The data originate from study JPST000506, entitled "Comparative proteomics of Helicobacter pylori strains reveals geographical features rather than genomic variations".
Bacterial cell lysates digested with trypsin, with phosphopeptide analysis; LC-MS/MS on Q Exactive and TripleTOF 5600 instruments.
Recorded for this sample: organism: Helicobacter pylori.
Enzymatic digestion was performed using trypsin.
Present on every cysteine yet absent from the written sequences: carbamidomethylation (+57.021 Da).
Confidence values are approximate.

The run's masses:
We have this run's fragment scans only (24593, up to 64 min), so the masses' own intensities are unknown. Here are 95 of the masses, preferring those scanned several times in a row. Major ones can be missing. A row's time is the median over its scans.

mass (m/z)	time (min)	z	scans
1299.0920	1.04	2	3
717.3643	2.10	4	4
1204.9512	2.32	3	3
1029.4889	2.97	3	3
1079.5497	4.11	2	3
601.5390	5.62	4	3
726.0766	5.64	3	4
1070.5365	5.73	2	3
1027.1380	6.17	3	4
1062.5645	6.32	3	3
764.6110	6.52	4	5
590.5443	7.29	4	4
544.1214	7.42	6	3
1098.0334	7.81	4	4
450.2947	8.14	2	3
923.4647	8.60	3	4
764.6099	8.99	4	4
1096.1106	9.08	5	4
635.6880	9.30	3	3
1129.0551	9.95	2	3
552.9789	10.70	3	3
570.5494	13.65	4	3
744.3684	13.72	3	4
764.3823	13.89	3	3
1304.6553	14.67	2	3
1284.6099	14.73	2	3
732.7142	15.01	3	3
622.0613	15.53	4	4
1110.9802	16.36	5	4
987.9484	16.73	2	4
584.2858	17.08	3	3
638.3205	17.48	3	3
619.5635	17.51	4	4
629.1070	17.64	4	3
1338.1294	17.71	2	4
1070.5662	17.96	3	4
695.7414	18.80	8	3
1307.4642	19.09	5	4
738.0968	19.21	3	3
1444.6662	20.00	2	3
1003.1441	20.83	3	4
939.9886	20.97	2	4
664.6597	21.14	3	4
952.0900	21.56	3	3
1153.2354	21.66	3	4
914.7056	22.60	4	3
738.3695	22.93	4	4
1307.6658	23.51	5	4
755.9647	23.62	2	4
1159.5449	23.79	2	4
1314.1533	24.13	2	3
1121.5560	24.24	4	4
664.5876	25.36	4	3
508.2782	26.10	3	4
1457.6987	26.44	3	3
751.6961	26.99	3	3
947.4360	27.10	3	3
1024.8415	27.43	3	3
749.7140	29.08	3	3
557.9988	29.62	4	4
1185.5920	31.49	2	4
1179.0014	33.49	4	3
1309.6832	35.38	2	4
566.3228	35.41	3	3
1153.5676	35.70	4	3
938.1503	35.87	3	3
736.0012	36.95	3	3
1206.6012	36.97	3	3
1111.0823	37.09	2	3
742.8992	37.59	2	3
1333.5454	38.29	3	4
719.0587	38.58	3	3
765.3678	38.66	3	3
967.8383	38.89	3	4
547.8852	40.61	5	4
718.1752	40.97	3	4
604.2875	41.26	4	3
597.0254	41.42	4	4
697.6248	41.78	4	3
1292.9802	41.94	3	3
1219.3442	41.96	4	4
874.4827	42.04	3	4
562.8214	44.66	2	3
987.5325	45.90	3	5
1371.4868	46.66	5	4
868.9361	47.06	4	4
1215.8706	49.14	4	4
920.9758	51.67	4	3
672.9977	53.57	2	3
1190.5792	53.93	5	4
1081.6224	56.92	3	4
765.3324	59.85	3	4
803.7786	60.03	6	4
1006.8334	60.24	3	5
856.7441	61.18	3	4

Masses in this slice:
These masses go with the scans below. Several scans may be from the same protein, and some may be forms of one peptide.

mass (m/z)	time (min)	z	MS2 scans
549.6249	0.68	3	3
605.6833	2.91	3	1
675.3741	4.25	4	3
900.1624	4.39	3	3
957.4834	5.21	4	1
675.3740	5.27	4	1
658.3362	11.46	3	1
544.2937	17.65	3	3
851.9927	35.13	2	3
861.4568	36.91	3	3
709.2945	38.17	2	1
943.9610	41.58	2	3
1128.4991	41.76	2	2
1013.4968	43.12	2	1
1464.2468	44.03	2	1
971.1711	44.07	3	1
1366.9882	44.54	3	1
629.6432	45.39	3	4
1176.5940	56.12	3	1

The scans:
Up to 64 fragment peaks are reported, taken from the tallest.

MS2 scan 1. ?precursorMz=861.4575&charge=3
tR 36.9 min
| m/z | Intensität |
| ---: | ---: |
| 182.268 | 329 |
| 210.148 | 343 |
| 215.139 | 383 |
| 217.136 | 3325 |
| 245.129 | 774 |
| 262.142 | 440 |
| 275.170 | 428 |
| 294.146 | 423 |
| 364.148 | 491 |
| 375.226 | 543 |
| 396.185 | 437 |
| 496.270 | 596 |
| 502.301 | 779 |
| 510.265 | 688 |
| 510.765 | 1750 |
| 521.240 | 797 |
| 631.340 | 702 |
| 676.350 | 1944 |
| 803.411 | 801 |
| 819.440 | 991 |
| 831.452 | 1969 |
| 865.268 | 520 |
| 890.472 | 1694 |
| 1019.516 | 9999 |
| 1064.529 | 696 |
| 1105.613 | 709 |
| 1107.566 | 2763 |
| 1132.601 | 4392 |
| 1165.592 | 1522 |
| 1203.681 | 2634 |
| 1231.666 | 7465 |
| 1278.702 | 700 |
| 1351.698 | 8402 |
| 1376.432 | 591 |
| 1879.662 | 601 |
Call: LRESGIYAEIVPFFESIENIQK [90%]
Fragment matches:
y2 275.170
y4 502.301
y5 631.340
y7 831.452
y9 1107.566
y11 1351.698
y11²⁺ 676.350
b7 819.440
b8 890.472
b9 1019.516
b9²⁺ 510.265
b10 1132.601
b11 1231.666
b14-NH3²⁺ 803.411
a11 1203.681
int. PF 245.129
int. YAE 364.148
int. PFFE 521.240

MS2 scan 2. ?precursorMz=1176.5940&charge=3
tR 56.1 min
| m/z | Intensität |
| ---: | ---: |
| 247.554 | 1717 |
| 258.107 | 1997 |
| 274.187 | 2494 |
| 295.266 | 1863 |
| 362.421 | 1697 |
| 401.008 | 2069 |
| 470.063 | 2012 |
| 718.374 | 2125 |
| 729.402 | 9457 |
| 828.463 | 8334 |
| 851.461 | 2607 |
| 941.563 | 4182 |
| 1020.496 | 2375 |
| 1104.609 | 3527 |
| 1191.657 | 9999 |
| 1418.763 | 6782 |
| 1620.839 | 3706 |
Call: FDAASESGFIEAIQTIVQSDGGLSYLVNNAGVVR [60%]; else anything else [40%]
Fragment matches:
y2 274.187
y7 729.402
y8 828.463
y9 941.563
y10 1104.609
y11 1191.657
y14 1418.763
y16 1620.839
int. DAA 258.107

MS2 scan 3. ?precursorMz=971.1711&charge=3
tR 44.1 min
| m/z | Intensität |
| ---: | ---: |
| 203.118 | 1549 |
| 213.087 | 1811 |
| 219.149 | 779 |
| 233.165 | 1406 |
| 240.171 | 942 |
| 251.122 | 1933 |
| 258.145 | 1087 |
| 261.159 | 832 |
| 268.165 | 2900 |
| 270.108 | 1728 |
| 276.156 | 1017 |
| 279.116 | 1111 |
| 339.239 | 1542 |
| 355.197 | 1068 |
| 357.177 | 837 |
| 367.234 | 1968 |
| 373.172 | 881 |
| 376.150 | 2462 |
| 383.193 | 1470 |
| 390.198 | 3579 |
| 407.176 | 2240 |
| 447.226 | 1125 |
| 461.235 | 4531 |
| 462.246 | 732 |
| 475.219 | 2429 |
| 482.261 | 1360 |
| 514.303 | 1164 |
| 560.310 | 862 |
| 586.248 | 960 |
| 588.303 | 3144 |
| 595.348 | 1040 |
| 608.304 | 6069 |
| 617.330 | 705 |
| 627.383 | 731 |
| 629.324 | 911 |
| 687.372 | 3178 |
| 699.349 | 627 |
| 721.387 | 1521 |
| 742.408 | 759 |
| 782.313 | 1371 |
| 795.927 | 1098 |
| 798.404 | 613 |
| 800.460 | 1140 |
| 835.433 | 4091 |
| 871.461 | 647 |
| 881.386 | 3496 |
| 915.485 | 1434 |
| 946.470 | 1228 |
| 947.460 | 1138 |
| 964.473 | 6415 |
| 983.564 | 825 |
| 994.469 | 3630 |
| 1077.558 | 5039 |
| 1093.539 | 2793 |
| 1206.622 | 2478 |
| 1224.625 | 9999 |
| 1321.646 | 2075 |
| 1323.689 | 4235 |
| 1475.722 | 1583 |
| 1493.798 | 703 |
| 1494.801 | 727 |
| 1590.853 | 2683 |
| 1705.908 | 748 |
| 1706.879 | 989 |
Call: FMQPDYVLVIDPGLVFIENIFANEK [99%]
Fragment matches:
y2 276.156
y3 390.198
y4 461.235
y5 608.304
y6 721.387
y7 835.433
y8 964.473
y9 1077.558
y10 1224.625
y11 1323.689
y13 1493.798
y14 1590.853
y14²⁺ 795.927
b2 279.116
b3 407.176
b6 782.313
b7 881.386
b8 994.469
b9 1093.539
b10 1206.622
b11 1321.646
b13 1475.722
y2-H2O 258.145
y3-NH3 373.172
y8-H2O 946.470
a2 251.122
int. PD 213.087
int. FI-CO 233.165
int. FI 261.159
int. PGL 268.165
int. DPG 270.108
int. IEN 357.177
int. PGLV 367.234
int. PDY 376.150
int. IDPG 383.193
int. PDYV 475.219
int. PGLVF 514.303
int. PDYVL 588.303
int. PGLVFI 627.383
int. PDYVLV 687.372
y13+i 1494.801

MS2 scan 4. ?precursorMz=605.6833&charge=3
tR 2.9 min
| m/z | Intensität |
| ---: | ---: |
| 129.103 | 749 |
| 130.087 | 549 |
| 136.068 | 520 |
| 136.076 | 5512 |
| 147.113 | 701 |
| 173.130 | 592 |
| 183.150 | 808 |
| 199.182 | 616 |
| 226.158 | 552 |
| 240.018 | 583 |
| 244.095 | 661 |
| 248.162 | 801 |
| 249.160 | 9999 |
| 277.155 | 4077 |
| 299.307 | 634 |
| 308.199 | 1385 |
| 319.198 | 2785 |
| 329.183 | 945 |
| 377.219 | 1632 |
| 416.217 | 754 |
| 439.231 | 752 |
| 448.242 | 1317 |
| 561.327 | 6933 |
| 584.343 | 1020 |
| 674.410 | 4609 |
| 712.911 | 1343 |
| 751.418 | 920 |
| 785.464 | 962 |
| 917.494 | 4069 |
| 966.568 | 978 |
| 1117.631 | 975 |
Call: unidentified

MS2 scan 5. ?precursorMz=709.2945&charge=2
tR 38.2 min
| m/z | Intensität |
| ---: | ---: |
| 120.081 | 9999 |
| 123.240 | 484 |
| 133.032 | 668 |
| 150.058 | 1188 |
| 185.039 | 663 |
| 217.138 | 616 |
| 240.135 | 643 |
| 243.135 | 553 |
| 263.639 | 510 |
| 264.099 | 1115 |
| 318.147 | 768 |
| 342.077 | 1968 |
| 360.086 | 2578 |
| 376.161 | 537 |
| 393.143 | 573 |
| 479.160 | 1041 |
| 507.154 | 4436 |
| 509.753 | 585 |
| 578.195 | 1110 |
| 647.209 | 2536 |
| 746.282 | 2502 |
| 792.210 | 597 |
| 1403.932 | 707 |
Call: CSEFASVMIENM [90%]
Fragment matches:
y1 150.058
y2 264.099
y3 393.143
int. SVM 318.147
immonium F 120.081

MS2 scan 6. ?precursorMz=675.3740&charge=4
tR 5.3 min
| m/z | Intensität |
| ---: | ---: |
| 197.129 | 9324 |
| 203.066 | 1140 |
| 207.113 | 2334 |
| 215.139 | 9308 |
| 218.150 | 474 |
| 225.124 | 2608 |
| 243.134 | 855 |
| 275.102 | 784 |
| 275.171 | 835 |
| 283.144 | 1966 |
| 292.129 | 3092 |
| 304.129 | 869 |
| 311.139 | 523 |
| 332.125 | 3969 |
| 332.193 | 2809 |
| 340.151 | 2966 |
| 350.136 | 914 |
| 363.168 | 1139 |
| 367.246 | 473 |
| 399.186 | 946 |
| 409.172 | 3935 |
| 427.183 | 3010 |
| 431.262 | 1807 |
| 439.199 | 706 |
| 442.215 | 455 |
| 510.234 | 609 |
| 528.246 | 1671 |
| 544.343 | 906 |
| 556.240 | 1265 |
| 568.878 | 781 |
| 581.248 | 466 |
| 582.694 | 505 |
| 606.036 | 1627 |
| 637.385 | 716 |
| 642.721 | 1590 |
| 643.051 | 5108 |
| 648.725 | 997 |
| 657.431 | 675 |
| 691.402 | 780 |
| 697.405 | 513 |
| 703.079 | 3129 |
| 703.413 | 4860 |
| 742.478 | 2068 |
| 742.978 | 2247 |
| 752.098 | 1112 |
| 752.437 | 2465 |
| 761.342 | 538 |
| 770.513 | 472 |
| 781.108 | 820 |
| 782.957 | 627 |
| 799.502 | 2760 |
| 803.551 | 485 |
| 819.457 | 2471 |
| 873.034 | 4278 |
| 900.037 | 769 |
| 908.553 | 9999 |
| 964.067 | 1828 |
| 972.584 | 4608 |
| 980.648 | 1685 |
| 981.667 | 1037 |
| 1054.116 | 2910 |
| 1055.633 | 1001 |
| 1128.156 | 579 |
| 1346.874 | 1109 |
Call: EIDSFYQAFNHPLRPLLLIVGGAK [99%]
Fragment matches:
y2 218.150
y3 275.171
y4 332.193
y5 431.262
y6 544.343
y7 657.431
y8 770.513
y10 980.648
y11²⁺ 568.878
y13 1346.874
y14²⁺ 742.478
y15²⁺ 799.502
y16²⁺ 873.034
y17²⁺ 908.553
y17³⁺ 606.036
y18²⁺ 972.584
y18³⁺ 648.725
y19²⁺ 1054.116
y19³⁺ 703.079
y20³⁺ 752.098
y21³⁺ 781.108
y22³⁺ 819.457
b2 243.134
y17-NH3²⁺ 900.037
y18-NH3²⁺ 964.067
b2-H2O 225.124
b3-H2O 340.151
b4-H2O 427.183
a2 215.139
int. DS 203.066
int. FY-CO 283.144
int. YQ 292.129
int. FY 311.139
int. DSF-H2O 332.125
int. DSF 350.136
int. YQA 363.168
int. PLR 367.246
int. FYQ 439.199
int. FYQA 510.234
y19³⁺+i 703.413
y14²⁺+i 742.978
y20³⁺+i 752.437

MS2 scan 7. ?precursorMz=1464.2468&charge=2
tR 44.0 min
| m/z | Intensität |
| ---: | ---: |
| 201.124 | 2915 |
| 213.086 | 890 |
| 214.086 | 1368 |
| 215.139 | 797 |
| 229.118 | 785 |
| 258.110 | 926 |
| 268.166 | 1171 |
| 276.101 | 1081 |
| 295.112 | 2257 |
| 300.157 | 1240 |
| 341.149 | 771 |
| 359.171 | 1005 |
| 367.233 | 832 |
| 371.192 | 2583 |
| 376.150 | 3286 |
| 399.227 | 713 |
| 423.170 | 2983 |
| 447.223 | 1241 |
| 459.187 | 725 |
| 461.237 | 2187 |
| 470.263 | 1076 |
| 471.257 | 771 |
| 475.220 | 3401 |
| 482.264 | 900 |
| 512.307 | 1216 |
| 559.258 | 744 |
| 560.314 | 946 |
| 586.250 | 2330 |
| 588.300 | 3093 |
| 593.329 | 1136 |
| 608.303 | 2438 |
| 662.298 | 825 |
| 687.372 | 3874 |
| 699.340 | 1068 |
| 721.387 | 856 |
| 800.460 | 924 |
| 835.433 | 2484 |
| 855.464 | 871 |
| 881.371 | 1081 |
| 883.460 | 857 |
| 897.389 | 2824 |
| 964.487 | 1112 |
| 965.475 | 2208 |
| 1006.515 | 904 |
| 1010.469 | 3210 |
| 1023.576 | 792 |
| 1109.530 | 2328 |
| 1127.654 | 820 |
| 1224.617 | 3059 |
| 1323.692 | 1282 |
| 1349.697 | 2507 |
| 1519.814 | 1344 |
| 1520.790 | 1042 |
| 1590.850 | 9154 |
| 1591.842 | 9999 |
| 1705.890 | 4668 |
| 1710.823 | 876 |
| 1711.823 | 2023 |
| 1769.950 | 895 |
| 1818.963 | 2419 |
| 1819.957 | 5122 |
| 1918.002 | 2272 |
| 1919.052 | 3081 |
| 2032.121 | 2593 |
Relative to scan 3, the neutral mass is about 15.99 Da heavier. Recurring here: scan 3's y4, y5, y6, y7, y8, y10, y11 and y14. Shifted by that mass: scan 3's b2 to 295.112, b3 to 423.170, b7 to 897.389, b8 to 1010.469, b9 to 1109.530.
Call: FM(+15.99)QPDYVLVIDPGLVFIENIFANEK [99%]
Fragment matches:
y4 461.237
y5 608.303
y6 721.387
y7 835.433
y8 964.487
y10 1224.617
y11 1323.692
y14 1590.850
y15 1705.890
y16 1818.963
y17 1918.002
b2 295.112
b3 423.170
b7 897.389
b8 1010.469
b9 1109.530
b3-CH4SO 359.171
int. PGL 268.166
int. PGLV 367.233
int. PDY 376.150
int. IENI 470.263
int. PDYV 475.220
int. PDYVL 588.300
int. PDYVLV 687.372
y14+i 1591.842
y16+i 1819.957

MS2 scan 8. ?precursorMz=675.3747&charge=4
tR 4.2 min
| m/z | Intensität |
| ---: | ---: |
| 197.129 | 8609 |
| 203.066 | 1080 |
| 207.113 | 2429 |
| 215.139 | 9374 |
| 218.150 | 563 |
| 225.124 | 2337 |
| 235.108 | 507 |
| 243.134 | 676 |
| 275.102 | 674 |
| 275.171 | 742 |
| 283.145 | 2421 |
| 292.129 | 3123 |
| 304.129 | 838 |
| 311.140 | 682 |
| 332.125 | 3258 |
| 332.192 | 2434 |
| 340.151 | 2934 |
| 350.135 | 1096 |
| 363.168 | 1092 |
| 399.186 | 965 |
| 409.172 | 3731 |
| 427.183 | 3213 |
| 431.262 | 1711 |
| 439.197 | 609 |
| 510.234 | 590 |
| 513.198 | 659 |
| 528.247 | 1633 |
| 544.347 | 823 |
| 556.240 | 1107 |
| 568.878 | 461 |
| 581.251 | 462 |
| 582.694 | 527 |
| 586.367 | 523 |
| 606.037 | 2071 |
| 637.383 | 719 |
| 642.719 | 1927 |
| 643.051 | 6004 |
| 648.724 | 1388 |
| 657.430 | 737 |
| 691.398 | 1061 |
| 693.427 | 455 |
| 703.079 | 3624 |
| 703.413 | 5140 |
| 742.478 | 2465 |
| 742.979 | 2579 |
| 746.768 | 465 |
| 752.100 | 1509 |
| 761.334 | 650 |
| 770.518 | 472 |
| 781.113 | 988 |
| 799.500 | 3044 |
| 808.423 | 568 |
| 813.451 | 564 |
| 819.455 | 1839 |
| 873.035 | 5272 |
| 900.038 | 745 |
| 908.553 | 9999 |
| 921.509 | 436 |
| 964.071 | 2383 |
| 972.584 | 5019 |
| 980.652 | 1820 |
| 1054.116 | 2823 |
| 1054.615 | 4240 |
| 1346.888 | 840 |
The same precursor as scan 6. Shared peaks include scan 6's y17³⁺, y18²⁺, y18³⁺, y19²⁺, y19³⁺, y20³⁺, y21³⁺ and y22³⁺.
Call: EIDSFYQAFNHPLRPLLLIVGGAK [99%]
Fragment matches:
y2 218.150
y3 275.171
y4 332.192
y5 431.262
y6 544.347
y7 657.430
y8 770.518
y10 980.652
y11²⁺ 568.878
y13 1346.888
y14²⁺ 742.478
y15²⁺ 799.500
y16²⁺ 873.035
y17²⁺ 908.553
y17³⁺ 606.037
y18²⁺ 972.584
y18³⁺ 648.724
y19²⁺ 1054.116
y19³⁺ 703.079
y20³⁺ 752.100
y21³⁺ 781.113
y22³⁺ 819.455
b2 243.134
y17-NH3²⁺ 900.038
y18-NH3²⁺ 964.071
b2-H2O 225.124
b3-H2O 340.151
b4-H2O 427.183
a2 215.139
int. DS 203.066
int. SF-CO 207.113
int. SF 235.108
int. FY-CO 283.145
int. YQ 292.129
int. FY 311.140
int. DSF-H2O 332.125
int. DSF 350.135
int. YQA 363.168
int. FYQ 439.197
int. FYQA 510.234
int. DSFY 513.198
y19³⁺+i 703.413
y14²⁺+i 742.979
y19²⁺+i 1054.615

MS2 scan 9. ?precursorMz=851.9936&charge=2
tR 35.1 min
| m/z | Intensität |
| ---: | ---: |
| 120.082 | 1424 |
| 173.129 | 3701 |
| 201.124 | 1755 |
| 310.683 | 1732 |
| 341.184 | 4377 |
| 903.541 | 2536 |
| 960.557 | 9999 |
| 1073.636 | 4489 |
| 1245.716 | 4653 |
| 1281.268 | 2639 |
Call: SLASVTAIGAIASLVAMK [90%]
Fragment matches:
y9 903.541
y10 960.557
y11 1073.636
y13 1245.716
b2 201.124
b4-H2O 341.184
a2 173.129

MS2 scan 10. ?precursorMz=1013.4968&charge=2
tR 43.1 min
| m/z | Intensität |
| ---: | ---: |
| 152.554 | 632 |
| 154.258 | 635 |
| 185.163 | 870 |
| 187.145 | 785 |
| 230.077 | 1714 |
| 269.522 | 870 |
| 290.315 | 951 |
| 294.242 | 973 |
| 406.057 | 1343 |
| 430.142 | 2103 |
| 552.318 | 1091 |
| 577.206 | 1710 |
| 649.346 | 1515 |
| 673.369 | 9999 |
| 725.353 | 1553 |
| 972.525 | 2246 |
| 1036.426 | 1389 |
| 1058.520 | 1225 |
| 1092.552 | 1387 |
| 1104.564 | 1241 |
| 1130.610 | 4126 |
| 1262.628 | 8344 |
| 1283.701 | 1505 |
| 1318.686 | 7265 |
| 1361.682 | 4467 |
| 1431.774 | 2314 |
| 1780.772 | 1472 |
Call: DNMSFISTGGGASLELLEGK [60%]; else anything else [40%]
Fragment matches:
y12 1130.610
y14 1318.686
y15 1431.774
b2 230.077
b4-H2O 430.142
b5-H2O 577.206

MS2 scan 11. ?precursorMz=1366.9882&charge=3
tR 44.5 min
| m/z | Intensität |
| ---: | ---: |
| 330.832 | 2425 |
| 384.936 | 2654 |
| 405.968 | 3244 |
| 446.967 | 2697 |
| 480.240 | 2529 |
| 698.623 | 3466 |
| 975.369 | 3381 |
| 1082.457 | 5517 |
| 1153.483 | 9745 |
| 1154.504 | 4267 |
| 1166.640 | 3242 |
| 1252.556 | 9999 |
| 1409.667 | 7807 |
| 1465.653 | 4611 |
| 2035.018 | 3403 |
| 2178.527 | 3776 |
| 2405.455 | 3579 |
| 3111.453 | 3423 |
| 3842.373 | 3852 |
Call: IFDLDLPILGICYGMQYLVDFFGGVVACANEQEFGK [60%]; else anything else [40%]
Fragment matches:
y4 480.240
y9 1082.457
y10 1153.483
y11 1252.556
y14 1465.653

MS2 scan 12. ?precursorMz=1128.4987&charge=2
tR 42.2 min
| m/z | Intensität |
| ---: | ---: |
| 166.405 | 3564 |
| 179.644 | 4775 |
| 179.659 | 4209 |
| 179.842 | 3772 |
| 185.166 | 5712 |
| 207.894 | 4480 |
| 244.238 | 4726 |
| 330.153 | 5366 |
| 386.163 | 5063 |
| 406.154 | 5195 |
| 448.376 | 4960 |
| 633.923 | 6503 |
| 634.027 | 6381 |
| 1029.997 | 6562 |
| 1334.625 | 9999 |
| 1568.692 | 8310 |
Call: ENSEDIYAGIEWQEGSTEAK [60%]; else anything else [40%]
Fragment matches:
y12 1334.625
y14 1568.692

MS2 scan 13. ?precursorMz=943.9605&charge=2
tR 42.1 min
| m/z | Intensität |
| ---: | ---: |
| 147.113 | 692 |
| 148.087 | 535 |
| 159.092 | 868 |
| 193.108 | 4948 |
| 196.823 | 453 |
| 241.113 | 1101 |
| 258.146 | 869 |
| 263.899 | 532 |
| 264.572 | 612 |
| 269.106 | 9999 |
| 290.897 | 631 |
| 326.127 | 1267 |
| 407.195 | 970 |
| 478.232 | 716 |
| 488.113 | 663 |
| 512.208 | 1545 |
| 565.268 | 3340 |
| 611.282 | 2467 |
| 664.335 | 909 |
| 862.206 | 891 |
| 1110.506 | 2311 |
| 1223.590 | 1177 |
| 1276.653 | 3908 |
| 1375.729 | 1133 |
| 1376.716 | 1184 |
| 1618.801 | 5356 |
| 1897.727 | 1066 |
Call: HMGWVEAADLIVSAMEK [99%]
Fragment matches:
y1 147.113
y3 407.195
y4 478.232
y5 565.268
y6 664.335
y12 1276.653
y13 1375.729
y15 1618.801
b2 269.106
b3 326.127
b4 512.208
b5 611.282
b10 1110.506
b11 1223.590
y2-H2O 258.146
a2 241.113
immonium W 159.092

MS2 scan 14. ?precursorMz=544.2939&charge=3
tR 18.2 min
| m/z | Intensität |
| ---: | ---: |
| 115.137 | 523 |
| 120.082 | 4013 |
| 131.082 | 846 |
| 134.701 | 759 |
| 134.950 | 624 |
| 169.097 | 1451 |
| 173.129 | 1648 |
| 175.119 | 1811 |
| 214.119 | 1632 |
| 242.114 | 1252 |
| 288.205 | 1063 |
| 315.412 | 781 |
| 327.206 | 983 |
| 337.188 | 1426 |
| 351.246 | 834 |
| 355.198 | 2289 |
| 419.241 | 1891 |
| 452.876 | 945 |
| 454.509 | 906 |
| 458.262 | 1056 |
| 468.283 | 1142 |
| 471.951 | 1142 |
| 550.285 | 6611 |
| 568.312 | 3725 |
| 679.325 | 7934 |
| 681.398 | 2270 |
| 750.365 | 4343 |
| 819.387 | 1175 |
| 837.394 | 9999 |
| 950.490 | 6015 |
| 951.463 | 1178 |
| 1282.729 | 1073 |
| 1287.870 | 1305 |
Call: VNPGSIILSAEMMLR [99%]
Fragment matches:
y1 175.119
y2 288.205
y3 419.241
y4 550.285
y5 679.325
y6 750.365
y7 837.394
y8 950.490
b2 214.119
b6 568.312
b7 681.398
y7-H2O 819.387
int. PGS 242.114
int. PGSI 355.198
int. PGSII 468.283

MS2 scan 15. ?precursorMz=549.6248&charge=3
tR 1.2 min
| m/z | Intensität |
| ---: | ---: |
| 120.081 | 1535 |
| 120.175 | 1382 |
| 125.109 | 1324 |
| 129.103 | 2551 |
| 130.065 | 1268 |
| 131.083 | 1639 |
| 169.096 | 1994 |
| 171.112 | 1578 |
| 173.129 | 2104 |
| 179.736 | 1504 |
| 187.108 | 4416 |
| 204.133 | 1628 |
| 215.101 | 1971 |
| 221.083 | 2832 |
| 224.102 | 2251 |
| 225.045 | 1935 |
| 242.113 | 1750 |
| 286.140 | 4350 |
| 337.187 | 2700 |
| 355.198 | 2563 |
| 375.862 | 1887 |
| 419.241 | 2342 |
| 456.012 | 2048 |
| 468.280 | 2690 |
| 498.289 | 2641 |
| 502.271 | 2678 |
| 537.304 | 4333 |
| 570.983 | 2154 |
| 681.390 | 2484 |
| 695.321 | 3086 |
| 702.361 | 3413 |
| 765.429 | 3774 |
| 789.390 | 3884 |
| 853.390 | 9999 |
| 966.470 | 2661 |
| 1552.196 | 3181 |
Against scan 14, the neutral mass is about 15.99 Da heavier. Recurring here: that scan's b7 and y3. Moved by the same mass: scan 14's y5 to 695.321, y7 to 853.390, y8 to 966.470.
Call: VNPGSIILSAEM(+15.99)MLR [85%]; else VNPGSIILSAEMM(+15.99)LR [5%]
These differ only in where the modification sits.
Fragment matches (best match):
y3 419.241
y5 695.321
y7 853.390
y8 966.470
b7 681.390
y6-CH4SO 702.361
y7-CH4SO 789.390
int. PGS-H2O 224.102
int. PGS 242.113
int. PGSI 355.198
int. PGSII 468.280

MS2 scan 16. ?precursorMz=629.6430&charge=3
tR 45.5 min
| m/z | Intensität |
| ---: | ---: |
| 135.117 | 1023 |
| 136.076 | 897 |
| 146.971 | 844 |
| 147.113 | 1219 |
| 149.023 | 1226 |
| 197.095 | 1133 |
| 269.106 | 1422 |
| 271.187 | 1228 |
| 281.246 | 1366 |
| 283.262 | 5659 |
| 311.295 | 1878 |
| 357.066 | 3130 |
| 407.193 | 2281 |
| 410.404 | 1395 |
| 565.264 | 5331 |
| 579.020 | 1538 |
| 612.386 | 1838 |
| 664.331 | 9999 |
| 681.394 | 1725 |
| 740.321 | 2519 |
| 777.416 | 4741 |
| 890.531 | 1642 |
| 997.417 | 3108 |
Same neutral mass as scan 13, in a different charge state, but 3 min later. Recurring here: scan 13's b2, y1, y3, y5 and y6.
Call: HMGWVEAADLIVSAMEK [99%]
Fragment matches:
y1 147.113
y3 407.193
y5 565.264
y6 664.331
y7 777.416
b2 269.106
b6 740.321
b9 997.417

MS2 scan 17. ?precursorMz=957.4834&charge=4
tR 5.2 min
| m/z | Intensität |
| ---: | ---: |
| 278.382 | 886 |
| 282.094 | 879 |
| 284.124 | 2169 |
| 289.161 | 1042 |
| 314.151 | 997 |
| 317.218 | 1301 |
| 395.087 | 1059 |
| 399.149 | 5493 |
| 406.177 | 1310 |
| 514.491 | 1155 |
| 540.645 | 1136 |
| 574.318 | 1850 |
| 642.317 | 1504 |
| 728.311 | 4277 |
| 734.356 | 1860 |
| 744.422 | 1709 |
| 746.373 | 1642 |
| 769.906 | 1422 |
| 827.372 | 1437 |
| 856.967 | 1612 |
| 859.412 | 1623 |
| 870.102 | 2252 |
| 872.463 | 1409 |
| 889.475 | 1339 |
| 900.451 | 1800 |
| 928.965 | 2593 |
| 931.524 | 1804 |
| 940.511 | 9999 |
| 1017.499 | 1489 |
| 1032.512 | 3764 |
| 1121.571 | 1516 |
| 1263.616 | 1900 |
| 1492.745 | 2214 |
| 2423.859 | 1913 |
Call: no confident match

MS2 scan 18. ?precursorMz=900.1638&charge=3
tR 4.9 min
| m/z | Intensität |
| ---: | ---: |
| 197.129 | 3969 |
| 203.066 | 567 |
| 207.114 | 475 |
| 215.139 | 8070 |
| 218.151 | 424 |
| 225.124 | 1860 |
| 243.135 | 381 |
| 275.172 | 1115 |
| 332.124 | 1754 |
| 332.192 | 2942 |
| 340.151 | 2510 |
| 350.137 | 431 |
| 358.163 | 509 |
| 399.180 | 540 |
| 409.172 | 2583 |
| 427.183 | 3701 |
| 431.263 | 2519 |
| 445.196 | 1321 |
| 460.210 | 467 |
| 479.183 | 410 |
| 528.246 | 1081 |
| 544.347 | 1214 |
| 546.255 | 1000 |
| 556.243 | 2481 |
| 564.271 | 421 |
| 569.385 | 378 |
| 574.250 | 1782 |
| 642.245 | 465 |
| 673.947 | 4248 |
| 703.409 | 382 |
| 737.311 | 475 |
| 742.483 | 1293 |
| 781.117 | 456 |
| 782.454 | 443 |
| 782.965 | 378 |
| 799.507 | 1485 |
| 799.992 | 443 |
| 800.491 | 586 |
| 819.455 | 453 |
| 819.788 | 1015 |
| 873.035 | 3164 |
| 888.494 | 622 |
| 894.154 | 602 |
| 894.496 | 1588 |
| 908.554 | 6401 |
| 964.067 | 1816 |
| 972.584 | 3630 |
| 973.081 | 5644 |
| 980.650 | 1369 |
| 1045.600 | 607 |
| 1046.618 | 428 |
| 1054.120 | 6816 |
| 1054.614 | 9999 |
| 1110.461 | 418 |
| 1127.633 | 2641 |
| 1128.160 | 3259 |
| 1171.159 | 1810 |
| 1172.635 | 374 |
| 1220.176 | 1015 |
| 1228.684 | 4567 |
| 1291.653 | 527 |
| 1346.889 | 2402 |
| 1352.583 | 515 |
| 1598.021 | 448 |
Same neutral mass as scan 8, at another charge. The peaks in common include that scan's y14²⁺, y15²⁺, y16²⁺, y17²⁺, y18²⁺, y19²⁺, y21³⁺ and y22³⁺.
Call: EIDSFYQAFNHPLRPLLLIVGGAK [99%]
Fragment matches:
y2 218.151
y3 275.172
y4 332.192
y5 431.263
y6 544.347
y10 980.650
y13 1346.889
y13²⁺ 673.947
y14²⁺ 742.483
y15 1598.021
y15²⁺ 799.507
y16²⁺ 873.035
y17²⁺ 908.554
y18²⁺ 972.584
y19²⁺ 1054.120
y20²⁺ 1127.633
y21²⁺ 1171.159
y21³⁺ 781.117
y22²⁺ 1228.684
y22³⁺ 819.455
b2 243.135
b3 358.163
b4 445.196
b11 1352.583
y18-NH3²⁺ 964.067
y19-NH3²⁺ 1045.600
y22-NH3²⁺ 1220.176
b2-H2O 225.124
b3-H2O 340.151
b4-H2O 427.183
b5-H2O 574.250
b6-H2O 737.311
a2 215.139
parent-H2O³⁺ 894.154
parent-NH3³⁺ 894.496
int. DS 203.066
int. DSF-H2O 332.124
int. DSF 350.137
int. FNH 399.180
y22³⁺+i 819.788
y18²⁺+i 973.081
y19²⁺+i 1054.614

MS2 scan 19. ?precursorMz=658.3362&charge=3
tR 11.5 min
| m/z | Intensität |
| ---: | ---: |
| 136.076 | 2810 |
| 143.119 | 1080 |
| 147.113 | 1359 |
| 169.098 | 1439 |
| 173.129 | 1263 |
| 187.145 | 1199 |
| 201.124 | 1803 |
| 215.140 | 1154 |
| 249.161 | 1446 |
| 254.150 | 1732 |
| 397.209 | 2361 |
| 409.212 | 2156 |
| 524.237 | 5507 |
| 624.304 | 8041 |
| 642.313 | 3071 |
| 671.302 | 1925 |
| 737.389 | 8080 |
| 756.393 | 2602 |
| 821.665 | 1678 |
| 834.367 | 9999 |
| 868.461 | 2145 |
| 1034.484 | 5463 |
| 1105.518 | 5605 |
Call: unidentified

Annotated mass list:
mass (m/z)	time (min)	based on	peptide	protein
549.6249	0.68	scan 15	VNPGSIILSAEM(+15.99)MLR (site uncertain)	icd
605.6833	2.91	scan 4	not assigned	-
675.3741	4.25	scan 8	EIDSFYQAFNHPLRPLLLIVGGAK	pgk
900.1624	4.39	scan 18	EIDSFYQAFNHPLRPLLLIVGGAK	pgk
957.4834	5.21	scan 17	not assigned	-
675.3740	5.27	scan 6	EIDSFYQAFNHPLRPLLLIVGGAK	pgk
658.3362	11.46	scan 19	not assigned	-
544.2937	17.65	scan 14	VNPGSIILSAEMMLR	icd
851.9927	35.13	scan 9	SLASVTAIGAIASLVAMK	Ubiquinol cytochrome C oxidoreductase (A0A1A9HCZ4)
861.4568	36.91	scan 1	LRESGIYAEIVPFFESIENIQK	guaA
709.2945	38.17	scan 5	CSEFASVMIENM	icd
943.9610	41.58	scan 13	HMGWVEAADLIVSAMEK	icd
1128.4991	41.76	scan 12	ENSEDIYAGIEWQEGSTEAK (uncertain)	a variant or close relative of icd, if the peptide is right
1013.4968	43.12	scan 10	DNMSFISTGGGASLELLEGK (uncertain)	pgk, if the peptide is right
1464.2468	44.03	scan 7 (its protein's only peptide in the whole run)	FM(+15.99)QPDYVLVIDPGLVFIENIFANEK	porG (rests on one peptide)
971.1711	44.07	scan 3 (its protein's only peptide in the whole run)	FMQPDYVLVIDPGLVFIENIFANEK	porG (rests on one peptide)
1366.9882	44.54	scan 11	IFDLDLPILGICYGMQYLVDFFGGVVACANEQEFGK (uncertain)	a variant or close relative of guaA, if the peptide is right
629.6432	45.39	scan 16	HMGWVEAADLIVSAMEK	icd
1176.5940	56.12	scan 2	FDAASESGFIEAIQTIVQSDGGLSYLVNNAGVVR (uncertain)	a variant or close relative of 3-oxoacyl-[acyl-carrier-protein] reductase (A0AB73QD14), if the peptide is right

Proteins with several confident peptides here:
- Scans 5, 13, 14, 15 and 16: 3 peptides of Isocitrate dehydrogenase [NADP] (icd, P56063). These scans cover residues 360-391 and 414-425 of its 425 residues. Scan 12 may belong here too.